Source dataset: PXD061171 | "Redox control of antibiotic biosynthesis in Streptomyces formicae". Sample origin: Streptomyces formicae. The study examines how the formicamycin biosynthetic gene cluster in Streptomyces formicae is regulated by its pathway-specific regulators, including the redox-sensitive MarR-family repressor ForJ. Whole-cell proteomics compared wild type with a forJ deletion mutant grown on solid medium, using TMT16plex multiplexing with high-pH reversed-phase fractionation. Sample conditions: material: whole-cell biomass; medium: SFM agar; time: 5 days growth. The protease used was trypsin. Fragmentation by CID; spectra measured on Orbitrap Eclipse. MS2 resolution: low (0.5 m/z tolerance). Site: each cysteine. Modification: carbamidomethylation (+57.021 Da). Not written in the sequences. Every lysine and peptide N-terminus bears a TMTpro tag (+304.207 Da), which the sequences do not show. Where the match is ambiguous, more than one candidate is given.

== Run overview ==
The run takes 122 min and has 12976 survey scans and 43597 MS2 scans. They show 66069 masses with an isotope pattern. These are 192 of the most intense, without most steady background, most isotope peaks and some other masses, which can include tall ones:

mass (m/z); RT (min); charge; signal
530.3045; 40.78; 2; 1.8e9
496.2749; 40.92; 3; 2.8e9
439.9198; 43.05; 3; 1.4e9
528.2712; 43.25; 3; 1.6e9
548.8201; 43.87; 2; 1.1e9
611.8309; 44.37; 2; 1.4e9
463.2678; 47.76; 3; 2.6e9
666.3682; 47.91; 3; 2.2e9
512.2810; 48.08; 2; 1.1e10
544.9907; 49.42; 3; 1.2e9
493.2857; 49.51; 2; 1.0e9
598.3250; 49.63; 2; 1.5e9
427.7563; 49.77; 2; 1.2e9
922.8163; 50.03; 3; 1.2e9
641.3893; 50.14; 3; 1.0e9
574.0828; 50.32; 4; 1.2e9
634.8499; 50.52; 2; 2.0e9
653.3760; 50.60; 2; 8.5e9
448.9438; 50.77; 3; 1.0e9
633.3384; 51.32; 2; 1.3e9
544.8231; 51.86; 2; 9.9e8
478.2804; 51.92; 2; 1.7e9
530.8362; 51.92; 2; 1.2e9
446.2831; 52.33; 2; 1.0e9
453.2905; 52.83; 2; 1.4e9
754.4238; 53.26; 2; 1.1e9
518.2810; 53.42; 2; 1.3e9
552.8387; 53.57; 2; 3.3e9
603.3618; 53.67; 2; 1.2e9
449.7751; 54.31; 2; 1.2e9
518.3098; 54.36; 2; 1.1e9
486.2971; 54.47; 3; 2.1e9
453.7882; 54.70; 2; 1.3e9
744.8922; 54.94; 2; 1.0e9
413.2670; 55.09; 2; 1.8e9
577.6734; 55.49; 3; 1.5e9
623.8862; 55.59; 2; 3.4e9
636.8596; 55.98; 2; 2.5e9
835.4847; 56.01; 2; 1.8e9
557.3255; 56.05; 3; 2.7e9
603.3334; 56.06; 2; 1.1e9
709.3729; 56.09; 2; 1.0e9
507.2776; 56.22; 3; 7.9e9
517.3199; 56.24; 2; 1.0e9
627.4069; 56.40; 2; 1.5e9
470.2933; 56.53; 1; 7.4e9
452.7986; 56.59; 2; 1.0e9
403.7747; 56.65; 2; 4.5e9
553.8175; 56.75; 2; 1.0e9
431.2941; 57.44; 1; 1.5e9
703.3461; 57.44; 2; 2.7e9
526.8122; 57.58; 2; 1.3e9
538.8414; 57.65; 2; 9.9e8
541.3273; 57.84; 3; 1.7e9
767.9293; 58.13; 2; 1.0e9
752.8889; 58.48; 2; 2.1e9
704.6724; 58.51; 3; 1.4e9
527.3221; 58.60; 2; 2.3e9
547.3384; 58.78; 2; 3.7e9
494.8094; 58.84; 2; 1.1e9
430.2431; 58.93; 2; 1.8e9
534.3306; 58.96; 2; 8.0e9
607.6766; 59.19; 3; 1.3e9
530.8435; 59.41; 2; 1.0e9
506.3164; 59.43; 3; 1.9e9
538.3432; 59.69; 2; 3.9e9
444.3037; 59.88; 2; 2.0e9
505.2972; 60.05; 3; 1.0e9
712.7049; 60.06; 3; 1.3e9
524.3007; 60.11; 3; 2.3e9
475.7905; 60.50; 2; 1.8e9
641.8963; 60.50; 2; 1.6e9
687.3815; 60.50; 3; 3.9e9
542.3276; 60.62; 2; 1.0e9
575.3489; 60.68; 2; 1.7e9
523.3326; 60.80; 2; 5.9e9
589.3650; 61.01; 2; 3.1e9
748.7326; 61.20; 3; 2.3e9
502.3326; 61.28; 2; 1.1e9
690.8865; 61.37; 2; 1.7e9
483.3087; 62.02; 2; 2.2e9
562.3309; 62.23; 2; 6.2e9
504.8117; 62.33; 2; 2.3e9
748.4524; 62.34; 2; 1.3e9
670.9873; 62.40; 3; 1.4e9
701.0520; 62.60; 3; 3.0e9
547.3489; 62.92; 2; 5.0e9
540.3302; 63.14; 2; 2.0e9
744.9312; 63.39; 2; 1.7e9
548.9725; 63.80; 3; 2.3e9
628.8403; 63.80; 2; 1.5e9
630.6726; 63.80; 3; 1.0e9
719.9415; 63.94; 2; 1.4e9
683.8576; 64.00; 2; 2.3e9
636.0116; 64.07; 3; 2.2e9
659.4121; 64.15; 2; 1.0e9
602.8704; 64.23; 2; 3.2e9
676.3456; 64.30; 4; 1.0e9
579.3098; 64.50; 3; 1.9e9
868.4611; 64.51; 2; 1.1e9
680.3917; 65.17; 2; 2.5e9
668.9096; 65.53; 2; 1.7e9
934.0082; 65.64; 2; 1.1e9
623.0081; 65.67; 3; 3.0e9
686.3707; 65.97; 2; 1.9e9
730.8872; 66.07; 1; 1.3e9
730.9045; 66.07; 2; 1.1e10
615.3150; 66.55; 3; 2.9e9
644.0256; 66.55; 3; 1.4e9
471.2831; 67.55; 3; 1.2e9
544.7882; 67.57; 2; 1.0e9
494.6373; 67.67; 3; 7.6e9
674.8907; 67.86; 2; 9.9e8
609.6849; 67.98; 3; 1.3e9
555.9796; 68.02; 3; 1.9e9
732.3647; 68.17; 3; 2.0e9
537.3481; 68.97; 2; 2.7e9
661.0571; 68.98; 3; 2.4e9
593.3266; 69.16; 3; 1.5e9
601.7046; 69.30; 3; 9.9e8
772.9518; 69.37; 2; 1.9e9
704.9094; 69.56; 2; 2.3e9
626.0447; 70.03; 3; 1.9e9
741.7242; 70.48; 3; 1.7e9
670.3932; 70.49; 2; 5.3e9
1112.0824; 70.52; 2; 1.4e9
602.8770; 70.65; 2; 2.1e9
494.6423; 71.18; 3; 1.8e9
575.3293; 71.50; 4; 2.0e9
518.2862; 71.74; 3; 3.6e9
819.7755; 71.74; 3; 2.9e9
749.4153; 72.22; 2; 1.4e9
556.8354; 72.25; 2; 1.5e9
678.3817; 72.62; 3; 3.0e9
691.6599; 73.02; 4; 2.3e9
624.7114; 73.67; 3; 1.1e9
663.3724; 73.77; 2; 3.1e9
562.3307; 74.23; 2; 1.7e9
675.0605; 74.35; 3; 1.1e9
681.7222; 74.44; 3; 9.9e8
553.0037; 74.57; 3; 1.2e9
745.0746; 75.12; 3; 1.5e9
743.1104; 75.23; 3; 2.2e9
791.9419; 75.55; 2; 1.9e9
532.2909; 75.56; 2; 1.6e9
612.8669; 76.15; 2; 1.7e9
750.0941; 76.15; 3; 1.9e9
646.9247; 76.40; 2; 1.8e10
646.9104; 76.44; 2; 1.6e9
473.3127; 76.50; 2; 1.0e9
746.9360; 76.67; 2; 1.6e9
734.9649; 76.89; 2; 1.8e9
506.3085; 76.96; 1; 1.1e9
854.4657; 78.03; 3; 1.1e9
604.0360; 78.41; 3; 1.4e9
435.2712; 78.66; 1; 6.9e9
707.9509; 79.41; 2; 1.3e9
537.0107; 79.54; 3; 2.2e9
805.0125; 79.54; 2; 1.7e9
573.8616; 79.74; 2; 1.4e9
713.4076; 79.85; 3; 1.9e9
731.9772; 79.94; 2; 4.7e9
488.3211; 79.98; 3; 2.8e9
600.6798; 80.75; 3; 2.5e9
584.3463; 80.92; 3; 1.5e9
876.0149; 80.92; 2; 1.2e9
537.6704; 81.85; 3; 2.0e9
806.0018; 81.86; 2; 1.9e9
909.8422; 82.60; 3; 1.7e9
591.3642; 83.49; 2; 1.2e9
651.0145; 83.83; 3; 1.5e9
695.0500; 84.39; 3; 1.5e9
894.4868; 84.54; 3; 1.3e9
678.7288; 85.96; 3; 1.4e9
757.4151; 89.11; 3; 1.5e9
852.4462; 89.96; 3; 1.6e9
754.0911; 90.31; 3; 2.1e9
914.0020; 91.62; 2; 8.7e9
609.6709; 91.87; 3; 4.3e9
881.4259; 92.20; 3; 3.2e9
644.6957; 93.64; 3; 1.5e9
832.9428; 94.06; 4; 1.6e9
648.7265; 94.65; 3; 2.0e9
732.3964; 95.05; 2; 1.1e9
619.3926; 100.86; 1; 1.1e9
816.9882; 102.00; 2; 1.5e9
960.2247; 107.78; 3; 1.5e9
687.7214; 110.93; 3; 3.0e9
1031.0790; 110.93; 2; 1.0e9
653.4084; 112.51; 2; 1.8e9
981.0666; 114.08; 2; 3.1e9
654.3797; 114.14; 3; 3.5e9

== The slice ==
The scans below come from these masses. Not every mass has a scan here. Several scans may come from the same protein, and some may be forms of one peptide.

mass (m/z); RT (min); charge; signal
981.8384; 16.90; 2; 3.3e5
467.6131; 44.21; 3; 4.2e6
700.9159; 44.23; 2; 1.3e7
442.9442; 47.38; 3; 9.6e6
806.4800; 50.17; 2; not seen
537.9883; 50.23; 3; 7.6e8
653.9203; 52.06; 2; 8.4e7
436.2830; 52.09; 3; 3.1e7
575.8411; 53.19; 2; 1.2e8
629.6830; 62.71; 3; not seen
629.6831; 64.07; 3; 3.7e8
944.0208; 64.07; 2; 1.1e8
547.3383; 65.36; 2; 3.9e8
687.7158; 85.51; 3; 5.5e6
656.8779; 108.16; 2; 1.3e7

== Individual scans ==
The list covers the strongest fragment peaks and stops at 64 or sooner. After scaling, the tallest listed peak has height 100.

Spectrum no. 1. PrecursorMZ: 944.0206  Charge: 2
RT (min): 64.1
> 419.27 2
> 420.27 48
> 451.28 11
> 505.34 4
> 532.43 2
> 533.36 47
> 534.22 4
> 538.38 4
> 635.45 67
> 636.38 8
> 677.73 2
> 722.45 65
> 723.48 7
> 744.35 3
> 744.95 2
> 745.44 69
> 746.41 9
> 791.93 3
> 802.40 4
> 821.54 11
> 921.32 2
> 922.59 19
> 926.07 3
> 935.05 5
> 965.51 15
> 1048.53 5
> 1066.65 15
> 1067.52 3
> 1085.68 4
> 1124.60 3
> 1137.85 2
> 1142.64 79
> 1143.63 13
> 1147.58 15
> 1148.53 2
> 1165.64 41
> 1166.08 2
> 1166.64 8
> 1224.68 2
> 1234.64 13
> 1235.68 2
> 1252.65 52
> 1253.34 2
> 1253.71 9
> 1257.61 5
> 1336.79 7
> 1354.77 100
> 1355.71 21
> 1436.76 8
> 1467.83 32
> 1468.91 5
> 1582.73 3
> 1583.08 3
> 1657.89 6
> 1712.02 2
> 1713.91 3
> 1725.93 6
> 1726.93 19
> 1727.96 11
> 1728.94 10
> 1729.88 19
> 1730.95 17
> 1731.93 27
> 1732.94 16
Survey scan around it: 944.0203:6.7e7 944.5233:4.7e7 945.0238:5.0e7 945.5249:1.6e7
First choice: DIPDGYTVSPSK
Reliability: secure, 99%
Source protein: ATP-dependent zinc metalloprotease FtsH (ftsH, A0A291QCN8)
Annotation: 420.27 -> b1, 451.28 -> y1, 505.34 -> a2, 533.36 -> b2, 534.22 -> b2 isotope, 538.38 -> y2, 635.45 -> y3, 636.38 -> y3 isotope, 722.45 -> y4, 723.48 -> y4 isotope, 745.44 -> b4, 746.41 -> b4 isotope, 802.40 -> b5, 821.54 -> y5, 922.59 -> y6, 935.05 -> prec-H2O++, 965.51 -> b6, 1048.53 -> b7-H2O, 1066.65 -> b7, 1067.52 -> b7 isotope, 1085.68 -> y7, 1124.60 -> y8-H2O, 1142.64 -> y8, 1143.63 -> y8 isotope, 1147.58 -> b8-H2O, 1148.53 -> b8-H2O isotope, 1165.64 -> b8, 1224.68 -> a9, 1234.64 -> b9-H2O, 1252.65 -> b9, 1257.61 -> y9, 1336.79 -> y10-H2O, 1354.77 -> y10, 1355.71 -> y10 isotope, 1436.76 -> b11, 1467.83 -> y11, 1468.91 -> y11 isotope

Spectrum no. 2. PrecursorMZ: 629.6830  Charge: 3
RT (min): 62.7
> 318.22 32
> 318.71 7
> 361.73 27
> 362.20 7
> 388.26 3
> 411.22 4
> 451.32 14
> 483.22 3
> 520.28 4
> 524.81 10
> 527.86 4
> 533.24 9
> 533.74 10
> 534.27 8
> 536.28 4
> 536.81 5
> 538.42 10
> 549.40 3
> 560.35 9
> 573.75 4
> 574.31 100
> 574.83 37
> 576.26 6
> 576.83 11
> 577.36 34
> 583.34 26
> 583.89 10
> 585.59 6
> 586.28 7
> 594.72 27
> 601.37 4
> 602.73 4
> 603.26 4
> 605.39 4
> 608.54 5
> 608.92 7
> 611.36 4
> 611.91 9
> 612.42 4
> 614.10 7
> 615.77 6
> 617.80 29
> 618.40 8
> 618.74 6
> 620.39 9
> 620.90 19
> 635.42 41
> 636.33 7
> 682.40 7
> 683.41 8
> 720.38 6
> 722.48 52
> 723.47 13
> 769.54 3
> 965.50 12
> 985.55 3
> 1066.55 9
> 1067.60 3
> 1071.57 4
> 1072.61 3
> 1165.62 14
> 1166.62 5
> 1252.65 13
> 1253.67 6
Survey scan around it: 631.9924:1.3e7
The same neutral mass as scan 1, in a different charge state. Recurring here: scan 1's b6, b7, b8, b9, y1, y2, y3 and y4.
First choice: DIPDGYTVSPSK
Reliability: secure, 99%
Source protein: ATP-dependent zinc metalloprotease FtsH (ftsH, A0A291QCN8)
Annotation: 318.22 -> y3++, 361.73 -> y4++, 451.32 -> y1, 483.22 -> b6++, 520.28 -> y2-H2O, 524.81 -> b7-H2O++, 533.24 -> b2, 533.74 -> b7++, 538.42 -> y2, 574.31 -> b8-H2O++, 583.34 -> b8++, 617.80 -> b9-H2O++, 620.39 -> y9-H2O++, 635.42 -> y3, 636.33 -> y3 isotope, 722.48 -> y4, 723.47 -> y4 isotope, 965.50 -> b6, 1066.55 -> b7, 1165.62 -> b8, 1166.62 -> b8 isotope, 1252.65 -> b9, 1253.67 -> b9 isotope

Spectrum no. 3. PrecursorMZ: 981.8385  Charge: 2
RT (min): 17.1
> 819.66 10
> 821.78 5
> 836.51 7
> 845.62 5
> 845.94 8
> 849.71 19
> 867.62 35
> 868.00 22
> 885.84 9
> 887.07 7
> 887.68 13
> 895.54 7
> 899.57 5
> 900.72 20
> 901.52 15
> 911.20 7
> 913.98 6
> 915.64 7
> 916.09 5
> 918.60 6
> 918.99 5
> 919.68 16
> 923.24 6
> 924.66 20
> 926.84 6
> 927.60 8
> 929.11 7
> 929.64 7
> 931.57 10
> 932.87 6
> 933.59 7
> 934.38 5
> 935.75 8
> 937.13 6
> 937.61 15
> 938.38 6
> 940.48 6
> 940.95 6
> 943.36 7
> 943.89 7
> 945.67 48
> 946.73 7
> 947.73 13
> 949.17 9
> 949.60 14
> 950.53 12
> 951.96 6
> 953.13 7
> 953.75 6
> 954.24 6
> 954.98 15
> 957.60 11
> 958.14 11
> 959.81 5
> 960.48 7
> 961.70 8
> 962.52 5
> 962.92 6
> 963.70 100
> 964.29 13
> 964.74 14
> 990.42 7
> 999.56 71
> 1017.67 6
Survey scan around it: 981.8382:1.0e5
First choice: none found

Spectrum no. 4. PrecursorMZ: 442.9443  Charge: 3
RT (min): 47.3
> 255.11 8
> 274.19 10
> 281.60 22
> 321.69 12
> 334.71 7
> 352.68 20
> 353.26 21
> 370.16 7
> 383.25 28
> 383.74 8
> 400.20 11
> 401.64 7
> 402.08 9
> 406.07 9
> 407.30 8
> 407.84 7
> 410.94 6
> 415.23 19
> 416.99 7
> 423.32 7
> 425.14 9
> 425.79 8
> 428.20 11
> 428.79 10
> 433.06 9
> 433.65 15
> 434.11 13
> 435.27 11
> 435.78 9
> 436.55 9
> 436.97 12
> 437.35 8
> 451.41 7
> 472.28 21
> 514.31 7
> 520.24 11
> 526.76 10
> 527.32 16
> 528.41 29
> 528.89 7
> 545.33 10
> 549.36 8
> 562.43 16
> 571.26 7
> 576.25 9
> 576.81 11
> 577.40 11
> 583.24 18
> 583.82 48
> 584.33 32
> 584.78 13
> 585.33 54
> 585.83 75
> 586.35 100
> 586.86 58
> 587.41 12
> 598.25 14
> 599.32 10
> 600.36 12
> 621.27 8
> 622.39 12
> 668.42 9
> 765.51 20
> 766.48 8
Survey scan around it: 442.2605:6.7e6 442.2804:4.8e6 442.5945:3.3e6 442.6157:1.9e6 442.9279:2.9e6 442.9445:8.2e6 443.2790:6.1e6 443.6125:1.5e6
First choice: TRPPVLSPR
Reliability: secure, 99%
Source protein: ATP-dependent zinc metalloprotease FtsH (ftsH, A0A291QCN8)
Annotation: 255.11 -> y2-NH3, 334.71 -> y6++, 383.25 -> y7++, 472.28 -> y4, 528.41 -> b7++, 545.33 -> b2-NH3, 562.43 -> b2, 571.26 -> y5, 576.81 -> b8++, 668.42 -> y6, 765.51 -> y7, 766.48 -> y7 isotope

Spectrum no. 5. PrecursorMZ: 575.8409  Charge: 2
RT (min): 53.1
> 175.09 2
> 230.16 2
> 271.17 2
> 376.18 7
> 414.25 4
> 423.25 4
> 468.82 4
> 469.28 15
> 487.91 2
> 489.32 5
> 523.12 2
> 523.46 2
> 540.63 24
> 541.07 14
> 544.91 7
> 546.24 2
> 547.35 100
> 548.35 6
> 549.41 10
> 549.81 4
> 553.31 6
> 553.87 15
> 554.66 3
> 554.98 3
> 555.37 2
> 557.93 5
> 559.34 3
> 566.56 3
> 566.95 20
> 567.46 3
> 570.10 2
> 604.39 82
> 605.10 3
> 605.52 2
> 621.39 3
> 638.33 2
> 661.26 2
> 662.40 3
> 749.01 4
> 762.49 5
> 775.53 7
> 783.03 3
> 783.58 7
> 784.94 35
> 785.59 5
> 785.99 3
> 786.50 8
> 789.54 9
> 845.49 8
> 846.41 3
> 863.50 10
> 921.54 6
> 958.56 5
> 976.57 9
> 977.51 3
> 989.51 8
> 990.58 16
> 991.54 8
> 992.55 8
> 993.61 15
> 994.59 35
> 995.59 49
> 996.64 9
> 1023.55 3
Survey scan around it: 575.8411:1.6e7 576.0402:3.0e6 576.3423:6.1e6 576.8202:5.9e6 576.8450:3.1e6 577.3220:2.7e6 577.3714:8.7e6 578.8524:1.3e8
First choice: ALDGTTIR
Reliability: secure, 99%
Source protein: Putative secreted protein (KY5_2480, A0A291Q7H2)
Annotation: 175.09 -> y1, 271.17 -> y2-NH3, 376.18 -> b1, 489.32 -> b2, 547.35 -> y5, 548.35 -> y5 isotope, 566.95 -> prec-H2O++, 604.39 -> b3, 662.40 -> y6, 762.49 -> b5, 775.53 -> y7, 845.49 -> b6-H2O, 846.41 -> b6-H2O isotope, 863.50 -> b6, 958.56 -> b7-H2O, 976.57 -> b7, 977.51 -> b7 isotope

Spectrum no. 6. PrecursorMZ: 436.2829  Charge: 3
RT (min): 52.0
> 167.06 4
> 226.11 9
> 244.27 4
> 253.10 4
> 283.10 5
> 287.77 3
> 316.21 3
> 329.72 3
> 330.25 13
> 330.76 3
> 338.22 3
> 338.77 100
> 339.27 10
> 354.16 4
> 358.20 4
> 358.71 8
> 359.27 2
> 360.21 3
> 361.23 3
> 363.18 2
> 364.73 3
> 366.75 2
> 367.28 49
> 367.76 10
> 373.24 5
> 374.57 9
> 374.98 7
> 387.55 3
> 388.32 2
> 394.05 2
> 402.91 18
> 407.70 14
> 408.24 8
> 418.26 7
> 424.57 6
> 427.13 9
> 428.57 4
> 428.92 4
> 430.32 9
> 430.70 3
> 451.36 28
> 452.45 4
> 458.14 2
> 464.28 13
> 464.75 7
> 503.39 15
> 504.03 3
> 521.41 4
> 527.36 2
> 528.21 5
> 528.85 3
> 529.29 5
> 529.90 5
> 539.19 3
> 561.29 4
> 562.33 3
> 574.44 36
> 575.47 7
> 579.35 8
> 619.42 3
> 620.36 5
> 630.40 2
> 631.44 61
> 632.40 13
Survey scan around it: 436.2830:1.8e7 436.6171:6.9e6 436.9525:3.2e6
First choice: VVAGPQK
Reliability: secure, 99%
Source protein: ATP-dependent zinc metalloprotease FtsH (ftsH, A0A291QCN8)
Annotation: 226.11 -> y1++, 338.77 -> y3++, 367.28 -> y4++, 402.91 -> y5++, 430.32 -> prec-H2O+++, 451.36 -> y1, 503.39 -> b2, 574.44 -> b3, 575.47 -> b3 isotope, 579.35 -> y2, 631.44 -> b4, 632.40 -> b4 isotope

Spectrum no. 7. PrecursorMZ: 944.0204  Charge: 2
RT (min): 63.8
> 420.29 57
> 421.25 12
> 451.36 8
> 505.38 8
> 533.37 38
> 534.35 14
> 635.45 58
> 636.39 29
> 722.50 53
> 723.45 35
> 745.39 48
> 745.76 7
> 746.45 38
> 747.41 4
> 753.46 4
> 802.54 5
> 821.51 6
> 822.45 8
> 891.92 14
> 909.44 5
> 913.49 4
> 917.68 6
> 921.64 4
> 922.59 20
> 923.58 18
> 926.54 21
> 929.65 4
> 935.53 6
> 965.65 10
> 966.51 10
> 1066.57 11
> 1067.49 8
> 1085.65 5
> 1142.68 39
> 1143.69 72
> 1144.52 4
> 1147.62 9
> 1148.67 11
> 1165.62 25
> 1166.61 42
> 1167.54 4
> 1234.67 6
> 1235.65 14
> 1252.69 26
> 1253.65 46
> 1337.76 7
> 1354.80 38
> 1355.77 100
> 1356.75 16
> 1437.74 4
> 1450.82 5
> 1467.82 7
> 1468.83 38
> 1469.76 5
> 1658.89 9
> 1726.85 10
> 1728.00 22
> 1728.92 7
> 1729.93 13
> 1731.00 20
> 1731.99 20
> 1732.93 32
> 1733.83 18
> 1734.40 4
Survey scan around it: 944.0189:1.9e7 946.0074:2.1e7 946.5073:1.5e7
Same precursor as scan 1 and at about the same time. Recurring here: that scan's y3, y4, y5, y6, y7, y8, y10 and y11.
First choice: DIPDGYTVSPSK
Reliability: secure, 99%
Source protein: ATP-dependent zinc metalloprotease FtsH (ftsH, A0A291QCN8)
Annotation: 420.29 -> b1, 421.25 -> b1 isotope, 451.36 -> y1, 505.38 -> a2, 533.37 -> b2, 534.35 -> b2 isotope, 635.45 -> y3, 636.39 -> y3 isotope, 722.50 -> y4, 745.39 -> b4, 802.54 -> b5, 821.51 -> y5, 922.59 -> y6, 965.65 -> b6, 1066.57 -> b7, 1067.49 -> b7 isotope, 1085.65 -> y7, 1142.68 -> y8, 1147.62 -> b8-H2O, 1148.67 -> b8-NH3, 1165.62 -> b8, 1234.67 -> b9-H2O, 1252.69 -> b9, 1337.76 -> y10-NH3, 1354.80 -> y10, 1450.82 -> y11-NH3, 1467.82 -> y11

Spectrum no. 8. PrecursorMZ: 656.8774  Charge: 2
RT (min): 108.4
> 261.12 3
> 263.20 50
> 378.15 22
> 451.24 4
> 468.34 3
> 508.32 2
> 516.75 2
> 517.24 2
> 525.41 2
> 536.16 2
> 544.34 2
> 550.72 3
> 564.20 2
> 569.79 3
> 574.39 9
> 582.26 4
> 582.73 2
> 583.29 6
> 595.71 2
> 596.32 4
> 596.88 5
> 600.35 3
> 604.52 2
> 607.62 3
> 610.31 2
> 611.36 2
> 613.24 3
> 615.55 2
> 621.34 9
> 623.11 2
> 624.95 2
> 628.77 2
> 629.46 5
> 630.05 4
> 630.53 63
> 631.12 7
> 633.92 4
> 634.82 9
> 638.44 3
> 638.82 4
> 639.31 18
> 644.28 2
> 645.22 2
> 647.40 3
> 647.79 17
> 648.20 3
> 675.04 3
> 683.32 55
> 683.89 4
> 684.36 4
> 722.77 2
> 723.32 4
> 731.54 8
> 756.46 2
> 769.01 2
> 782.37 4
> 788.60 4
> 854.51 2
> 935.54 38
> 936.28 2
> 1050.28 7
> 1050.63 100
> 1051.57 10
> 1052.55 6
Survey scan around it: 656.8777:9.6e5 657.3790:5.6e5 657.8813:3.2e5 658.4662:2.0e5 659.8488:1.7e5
First choice: ILVTGFDPF
Reliability: secure, 99%
Source protein: Putative secreted protein (KY5_2480, A0A291Q7H2)
Annotation: 263.20 -> y2, 378.15 -> y3, 564.20 -> y5-H2O, 582.26 -> y5, 630.53 -> b3, 647.79 -> prec-H2O++, 683.32 -> y6, 731.54 -> b4, 782.37 -> y7, 788.60 -> b5, 935.54 -> b6, 1050.63 -> b7, 1051.57 -> b7 isotope

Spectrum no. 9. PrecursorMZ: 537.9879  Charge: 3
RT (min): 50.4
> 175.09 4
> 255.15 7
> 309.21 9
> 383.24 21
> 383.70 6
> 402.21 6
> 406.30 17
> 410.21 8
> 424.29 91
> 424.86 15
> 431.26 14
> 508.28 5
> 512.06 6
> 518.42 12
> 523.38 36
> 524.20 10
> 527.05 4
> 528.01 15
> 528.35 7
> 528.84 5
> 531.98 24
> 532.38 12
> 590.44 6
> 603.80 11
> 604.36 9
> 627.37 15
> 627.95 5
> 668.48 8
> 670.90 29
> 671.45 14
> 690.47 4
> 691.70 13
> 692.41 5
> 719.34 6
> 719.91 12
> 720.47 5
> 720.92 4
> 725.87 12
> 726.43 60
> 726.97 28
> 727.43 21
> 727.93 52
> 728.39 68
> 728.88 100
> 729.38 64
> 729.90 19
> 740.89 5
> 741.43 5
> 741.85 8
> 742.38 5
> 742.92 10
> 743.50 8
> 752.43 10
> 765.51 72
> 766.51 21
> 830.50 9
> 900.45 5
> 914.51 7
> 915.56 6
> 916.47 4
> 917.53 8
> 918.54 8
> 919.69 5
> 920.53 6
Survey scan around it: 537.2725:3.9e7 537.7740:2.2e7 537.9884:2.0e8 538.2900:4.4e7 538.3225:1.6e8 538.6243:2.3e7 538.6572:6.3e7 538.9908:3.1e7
Compared with scan 4, this peptide measures about 285.13 Da heavier. The peaks in common include that scan's y6, y7 and y7++. Moved by the same mass, divided by the ion's charge: scan 4's b7++ to 670.90 (b10++ here).
First choice: TPSTRPPVLSPR
Reliability: secure, 99%
Source protein: ATP-dependent zinc metalloprotease FtsH (ftsH, A0A291QCN8)
Annotation: 175.09 -> y1, 255.15 -> y2-NH3, 383.24 -> y7++, 406.30 -> b1, 424.29 -> b5++, 512.06 -> y9++, 532.38 -> prec-H2O+++, 590.44 -> b3, 603.80 -> y11++, 627.37 -> b9++, 668.48 -> y6, 670.90 -> b10++, 719.91 -> b11++, 765.51 -> y7, 766.51 -> y7 isotope, 830.50 -> b5-NH3

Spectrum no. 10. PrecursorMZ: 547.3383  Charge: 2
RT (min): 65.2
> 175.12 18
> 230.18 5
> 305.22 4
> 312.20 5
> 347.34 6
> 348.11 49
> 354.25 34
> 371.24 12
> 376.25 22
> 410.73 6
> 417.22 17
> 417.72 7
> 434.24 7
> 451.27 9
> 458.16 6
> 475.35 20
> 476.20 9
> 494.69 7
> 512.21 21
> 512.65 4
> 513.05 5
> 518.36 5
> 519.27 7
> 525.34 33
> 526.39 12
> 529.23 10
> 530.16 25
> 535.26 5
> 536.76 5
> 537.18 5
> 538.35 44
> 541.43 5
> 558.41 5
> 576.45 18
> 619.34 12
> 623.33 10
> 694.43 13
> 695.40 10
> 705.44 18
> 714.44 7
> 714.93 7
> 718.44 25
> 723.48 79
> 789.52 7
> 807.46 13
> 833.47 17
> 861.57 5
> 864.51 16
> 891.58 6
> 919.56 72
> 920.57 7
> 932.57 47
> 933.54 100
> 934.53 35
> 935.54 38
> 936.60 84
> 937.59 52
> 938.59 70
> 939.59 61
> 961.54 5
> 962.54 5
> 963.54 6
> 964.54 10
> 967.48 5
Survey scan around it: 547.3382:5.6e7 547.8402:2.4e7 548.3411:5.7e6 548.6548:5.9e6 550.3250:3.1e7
First choice: AVTFPVR
Reliability: secure, 98%
Source protein: Putative secreted protein (KY5_2480, A0A291Q7H2)
Annotation: 175.12 -> y1, 354.25 -> y3-NH3, 371.24 -> y3, 376.25 -> b1, 475.35 -> b2, 518.36 -> y4, 538.35 -> prec-H2O++, 558.41 -> b3-H2O, 576.45 -> b3, 619.34 -> y5, 705.44 -> b4-H2O, 718.44 -> y6, 723.48 -> b4, 891.58 -> a6, 919.56 -> b6, 920.57 -> b6 isotope

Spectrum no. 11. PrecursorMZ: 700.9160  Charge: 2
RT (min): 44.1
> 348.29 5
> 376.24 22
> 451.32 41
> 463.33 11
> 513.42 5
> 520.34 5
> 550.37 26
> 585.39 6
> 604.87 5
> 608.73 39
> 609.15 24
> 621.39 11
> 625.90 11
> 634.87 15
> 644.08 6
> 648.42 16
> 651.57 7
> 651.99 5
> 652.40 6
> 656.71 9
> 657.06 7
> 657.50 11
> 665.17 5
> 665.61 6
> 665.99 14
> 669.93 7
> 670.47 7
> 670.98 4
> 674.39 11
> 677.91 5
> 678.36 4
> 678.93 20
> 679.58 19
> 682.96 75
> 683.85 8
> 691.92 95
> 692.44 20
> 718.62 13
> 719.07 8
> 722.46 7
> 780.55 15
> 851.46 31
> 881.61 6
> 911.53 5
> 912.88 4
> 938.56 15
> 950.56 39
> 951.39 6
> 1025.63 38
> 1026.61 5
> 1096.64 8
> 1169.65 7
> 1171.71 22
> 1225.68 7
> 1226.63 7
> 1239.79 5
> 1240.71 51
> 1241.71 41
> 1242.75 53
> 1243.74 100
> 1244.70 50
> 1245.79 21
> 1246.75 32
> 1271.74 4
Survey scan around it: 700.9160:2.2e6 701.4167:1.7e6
First choice: ASGTTEVK
Reliability: secure, 99%
Source protein: Putative secreted protein (KY5_1774c, A0A291Q5B0)
Annotation: 348.29 -> a1, 376.24 -> b1, 451.32 -> y1, 463.33 -> b2, 513.42 -> y7++, 520.34 -> b3, 550.37 -> y2, 621.39 -> b4, 679.58 -> y3, 691.92 -> prec-H2O++, 722.46 -> b5, 780.55 -> y4, 851.46 -> b6, 881.61 -> y5, 938.56 -> y6, 950.56 -> b7, 951.39 -> b7 isotope, 1025.63 -> y7, 1026.61 -> y7 isotope

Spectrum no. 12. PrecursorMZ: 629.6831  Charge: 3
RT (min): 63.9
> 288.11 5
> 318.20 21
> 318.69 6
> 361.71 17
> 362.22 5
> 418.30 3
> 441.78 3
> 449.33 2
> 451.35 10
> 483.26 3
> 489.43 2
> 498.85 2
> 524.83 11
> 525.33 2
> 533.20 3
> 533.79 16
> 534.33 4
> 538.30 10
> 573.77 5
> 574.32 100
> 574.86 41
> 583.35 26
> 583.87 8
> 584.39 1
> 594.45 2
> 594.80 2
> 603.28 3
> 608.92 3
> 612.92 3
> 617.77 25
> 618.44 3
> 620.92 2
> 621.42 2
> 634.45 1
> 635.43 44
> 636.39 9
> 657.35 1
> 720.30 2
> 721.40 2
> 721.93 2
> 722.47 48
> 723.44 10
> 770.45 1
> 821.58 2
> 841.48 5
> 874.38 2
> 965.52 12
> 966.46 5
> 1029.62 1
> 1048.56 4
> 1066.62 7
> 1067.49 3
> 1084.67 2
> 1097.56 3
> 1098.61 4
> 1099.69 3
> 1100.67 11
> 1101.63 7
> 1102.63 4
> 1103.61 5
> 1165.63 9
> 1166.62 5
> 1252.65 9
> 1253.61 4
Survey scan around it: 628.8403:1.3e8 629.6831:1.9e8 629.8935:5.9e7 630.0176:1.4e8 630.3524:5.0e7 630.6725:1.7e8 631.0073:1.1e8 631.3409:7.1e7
The same precursor as scan 2. Shared peaks include that scan's b8++, b9, y1, y2, y3, y3++, y4 and y4++.
First choice: DIPDGYTVSPSK
Reliability: secure, 99%
Source protein: ATP-dependent zinc metalloprotease FtsH (ftsH, A0A291QCN8)
Annotation: 318.20 -> y3++, 361.71 -> y4++, 451.35 -> y1, 483.26 -> b6++, 524.83 -> b7-H2O++, 533.20 -> b2, 533.79 -> b7++, 538.30 -> y2, 574.32 -> b8-H2O++, 583.35 -> b8++, 617.77 -> b9-H2O++, 635.43 -> y3, 636.39 -> y3 isotope, 722.47 -> y4, 723.44 -> y4 isotope, 821.58 -> y5, 965.52 -> b6, 966.46 -> b6 isotope, 1048.56 -> b7-H2O, 1066.62 -> b7, 1067.49 -> b7 isotope, 1165.63 -> b8, 1166.62 -> b8 isotope, 1252.65 -> b9, 1253.61 -> b9 isotope

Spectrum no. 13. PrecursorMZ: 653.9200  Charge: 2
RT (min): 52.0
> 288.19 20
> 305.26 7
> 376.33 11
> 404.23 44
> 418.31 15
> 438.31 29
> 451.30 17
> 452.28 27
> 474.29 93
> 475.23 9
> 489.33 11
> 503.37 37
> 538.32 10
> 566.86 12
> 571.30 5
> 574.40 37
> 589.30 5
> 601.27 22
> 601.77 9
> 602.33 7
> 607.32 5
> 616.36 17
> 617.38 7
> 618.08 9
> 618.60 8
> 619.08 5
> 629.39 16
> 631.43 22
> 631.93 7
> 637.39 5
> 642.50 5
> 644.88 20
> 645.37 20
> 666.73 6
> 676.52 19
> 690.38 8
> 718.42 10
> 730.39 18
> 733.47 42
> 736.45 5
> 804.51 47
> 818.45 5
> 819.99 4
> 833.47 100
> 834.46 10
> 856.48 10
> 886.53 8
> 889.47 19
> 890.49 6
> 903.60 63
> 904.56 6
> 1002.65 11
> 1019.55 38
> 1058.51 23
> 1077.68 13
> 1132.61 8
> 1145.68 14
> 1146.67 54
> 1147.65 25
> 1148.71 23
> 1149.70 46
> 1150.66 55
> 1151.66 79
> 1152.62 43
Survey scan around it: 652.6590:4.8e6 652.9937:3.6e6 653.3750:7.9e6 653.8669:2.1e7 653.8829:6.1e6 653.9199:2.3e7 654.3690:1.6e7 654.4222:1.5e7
Same neutral mass as scan 6, in a different charge state and at about the same time. Recurring here: that scan's b2, b3, b4 and y1.
First choice: VVAGPQK
Reliability: probable, 95%
Source protein: ATP-dependent zinc metalloprotease FtsH (ftsH, A0A291QCN8)
Annotation: 376.33 -> a1, 404.23 -> b1, 451.30 -> y1, 452.28 -> y6++, 503.37 -> b2, 574.40 -> b3, 631.43 -> b4, 644.88 -> prec-H2O++, 676.52 -> y3, 733.47 -> y4, 804.51 -> y5, 856.48 -> b6, 886.53 -> y6-NH3, 903.60 -> y6, 904.56 -> y6 isotope

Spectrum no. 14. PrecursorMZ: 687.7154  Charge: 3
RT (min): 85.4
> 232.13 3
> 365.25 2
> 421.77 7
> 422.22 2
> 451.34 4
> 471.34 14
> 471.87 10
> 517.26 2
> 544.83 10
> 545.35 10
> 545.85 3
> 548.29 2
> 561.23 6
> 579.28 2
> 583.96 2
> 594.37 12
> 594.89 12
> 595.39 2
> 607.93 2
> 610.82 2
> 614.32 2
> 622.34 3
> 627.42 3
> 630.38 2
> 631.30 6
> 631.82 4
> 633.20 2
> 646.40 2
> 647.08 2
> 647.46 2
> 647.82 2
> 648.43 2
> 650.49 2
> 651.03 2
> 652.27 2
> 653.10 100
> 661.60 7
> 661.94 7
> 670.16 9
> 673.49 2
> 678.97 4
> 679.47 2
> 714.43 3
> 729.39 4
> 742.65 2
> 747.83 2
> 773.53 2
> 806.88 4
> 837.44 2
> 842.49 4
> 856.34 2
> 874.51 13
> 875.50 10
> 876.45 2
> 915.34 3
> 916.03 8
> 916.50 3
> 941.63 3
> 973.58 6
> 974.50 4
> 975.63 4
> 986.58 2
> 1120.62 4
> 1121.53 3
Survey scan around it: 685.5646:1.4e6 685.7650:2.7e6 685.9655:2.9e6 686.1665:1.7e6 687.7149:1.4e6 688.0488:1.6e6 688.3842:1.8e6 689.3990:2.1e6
First choice: ANAPAIVFVDEIDAVGR
Reliability: probable, 90%
Source protein: ATP-dependent zinc metalloprotease FtsH (ftsH, A0A291QCN8)
Annotation: 232.13 -> y2, 471.34 -> b7++, 517.26 -> y5, 544.83 -> b8++, 594.37 -> b9++, 630.38 -> y6, 729.39 -> b5, 842.49 -> b6, 874.51 -> y8, 941.63 -> b7, 973.58 -> y9, 974.50 -> y9 isotope, 1120.62 -> y10, 1121.53 -> y10 isotope

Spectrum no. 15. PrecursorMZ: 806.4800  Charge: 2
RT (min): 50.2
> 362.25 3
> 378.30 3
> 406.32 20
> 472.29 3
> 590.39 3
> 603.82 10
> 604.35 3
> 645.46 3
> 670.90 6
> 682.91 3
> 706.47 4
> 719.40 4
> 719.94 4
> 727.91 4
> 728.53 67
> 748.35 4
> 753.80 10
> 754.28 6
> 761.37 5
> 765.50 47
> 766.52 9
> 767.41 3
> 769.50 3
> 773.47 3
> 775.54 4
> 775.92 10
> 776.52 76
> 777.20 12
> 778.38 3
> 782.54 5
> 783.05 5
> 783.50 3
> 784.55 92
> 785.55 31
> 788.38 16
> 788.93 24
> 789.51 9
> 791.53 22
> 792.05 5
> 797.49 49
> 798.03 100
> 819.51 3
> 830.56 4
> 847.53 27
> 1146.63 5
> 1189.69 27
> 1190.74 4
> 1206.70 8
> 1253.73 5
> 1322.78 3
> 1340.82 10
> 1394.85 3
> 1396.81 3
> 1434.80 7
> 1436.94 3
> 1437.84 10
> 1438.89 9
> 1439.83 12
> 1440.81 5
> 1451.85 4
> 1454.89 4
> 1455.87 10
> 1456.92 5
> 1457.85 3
The same neutral mass as scan 9, at another charge and at about the same time. The peaks in common include that scan's b1, b3, y7 and y11++.
First choice: TPSTRPPVLSPR
Reliability: secure, 99%
Source protein: ATP-dependent zinc metalloprotease FtsH (ftsH, A0A291QCN8)
Annotation: 378.30 -> a1, 406.32 -> b1, 472.29 -> y4, 590.39 -> b3, 603.82 -> y11++, 765.50 -> y7, 766.52 -> y7 isotope, 797.49 -> prec-H2O++, 819.51 -> a5, 830.56 -> b5-NH3, 847.53 -> b5, 1189.69 -> y11-NH3, 1190.74 -> y11-NH3 isotope, 1206.70 -> y11, 1253.73 -> b9, 1322.78 -> b10-H2O, 1340.82 -> b10, 1437.84 -> b11, 1438.89 -> b11 isotope

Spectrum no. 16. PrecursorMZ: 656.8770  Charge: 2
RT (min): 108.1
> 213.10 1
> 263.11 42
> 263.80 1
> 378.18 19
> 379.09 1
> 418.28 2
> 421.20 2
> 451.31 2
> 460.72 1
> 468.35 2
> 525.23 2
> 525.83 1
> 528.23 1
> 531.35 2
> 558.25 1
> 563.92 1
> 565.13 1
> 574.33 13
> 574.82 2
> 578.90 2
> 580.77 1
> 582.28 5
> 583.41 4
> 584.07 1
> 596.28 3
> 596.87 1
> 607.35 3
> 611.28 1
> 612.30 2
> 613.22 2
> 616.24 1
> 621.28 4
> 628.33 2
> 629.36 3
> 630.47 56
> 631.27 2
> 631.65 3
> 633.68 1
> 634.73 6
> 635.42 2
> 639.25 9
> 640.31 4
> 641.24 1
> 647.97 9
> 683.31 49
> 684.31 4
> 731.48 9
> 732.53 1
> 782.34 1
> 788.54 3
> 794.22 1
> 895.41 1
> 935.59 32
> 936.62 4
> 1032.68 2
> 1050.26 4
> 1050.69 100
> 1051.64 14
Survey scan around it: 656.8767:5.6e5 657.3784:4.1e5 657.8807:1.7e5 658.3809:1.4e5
The same precursor as scan 8 and at about the same time. Recurring here: scan 8's b4, b5, b6, b7, y2, y3, y5 and y6.
First choice: ILVTGFDPF
Reliability: secure, 99%
Source protein: Putative secreted protein (KY5_2480, A0A291Q7H2)
Annotation: 263.11 -> y2, 378.18 -> y3, 379.09 -> y3 isotope, 531.35 -> b2, 582.28 -> y5, 630.47 -> b3, 647.97 -> prec-H2O++, 683.31 -> y6, 684.31 -> y6 isotope, 731.48 -> b4, 732.53 -> b4 isotope, 788.54 -> b5, 935.59 -> b6, 936.62 -> b6 isotope, 1050.69 -> b7, 1051.64 -> b7 isotope

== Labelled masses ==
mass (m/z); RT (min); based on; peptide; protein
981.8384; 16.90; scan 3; unknown; -
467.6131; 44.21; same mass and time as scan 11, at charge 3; ASGTTEVK; Putative secreted protein (A0A291Q5B0)
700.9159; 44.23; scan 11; ASGTTEVK; Putative secreted protein (A0A291Q5B0)
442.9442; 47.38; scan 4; TRPPVLSPR; ftsH
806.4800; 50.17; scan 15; TPSTRPPVLSPR; ftsH
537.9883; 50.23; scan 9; TPSTRPPVLSPR; ftsH
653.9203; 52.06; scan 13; VVAGPQK; ftsH
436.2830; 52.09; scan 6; VVAGPQK; ftsH
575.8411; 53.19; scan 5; ALDGTTIR; Putative secreted protein (A0A291Q7H2)
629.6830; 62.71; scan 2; DIPDGYTVSPSK; ftsH
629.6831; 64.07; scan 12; DIPDGYTVSPSK; ftsH
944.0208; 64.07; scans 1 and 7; DIPDGYTVSPSK; ftsH
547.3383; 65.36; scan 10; AVTFPVR; Putative secreted protein (A0A291Q7H2)
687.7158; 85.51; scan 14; ANAPAIVFVDEIDAVGR; ftsH
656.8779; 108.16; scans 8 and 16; ILVTGFDPF; Putative secreted protein (A0A291Q7H2)

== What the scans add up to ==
- Scans 1, 2, 4, 6, 7, 9, 12, 13, 14 and 15: 5 peptides of ATP-dependent zinc metalloprotease FtsH (ftsH, A0A291QCN8). These scans cover residues 93-104, 250-266, 400-406 and 618-629 of its 663 residues.
- Scans 5, 8, 10 and 16: 3 peptides of Putative secreted protein (KY5_2480, A0A291Q7H2). These scans cover residues 166-174, 192-199 and 209-215 of its 416 residues.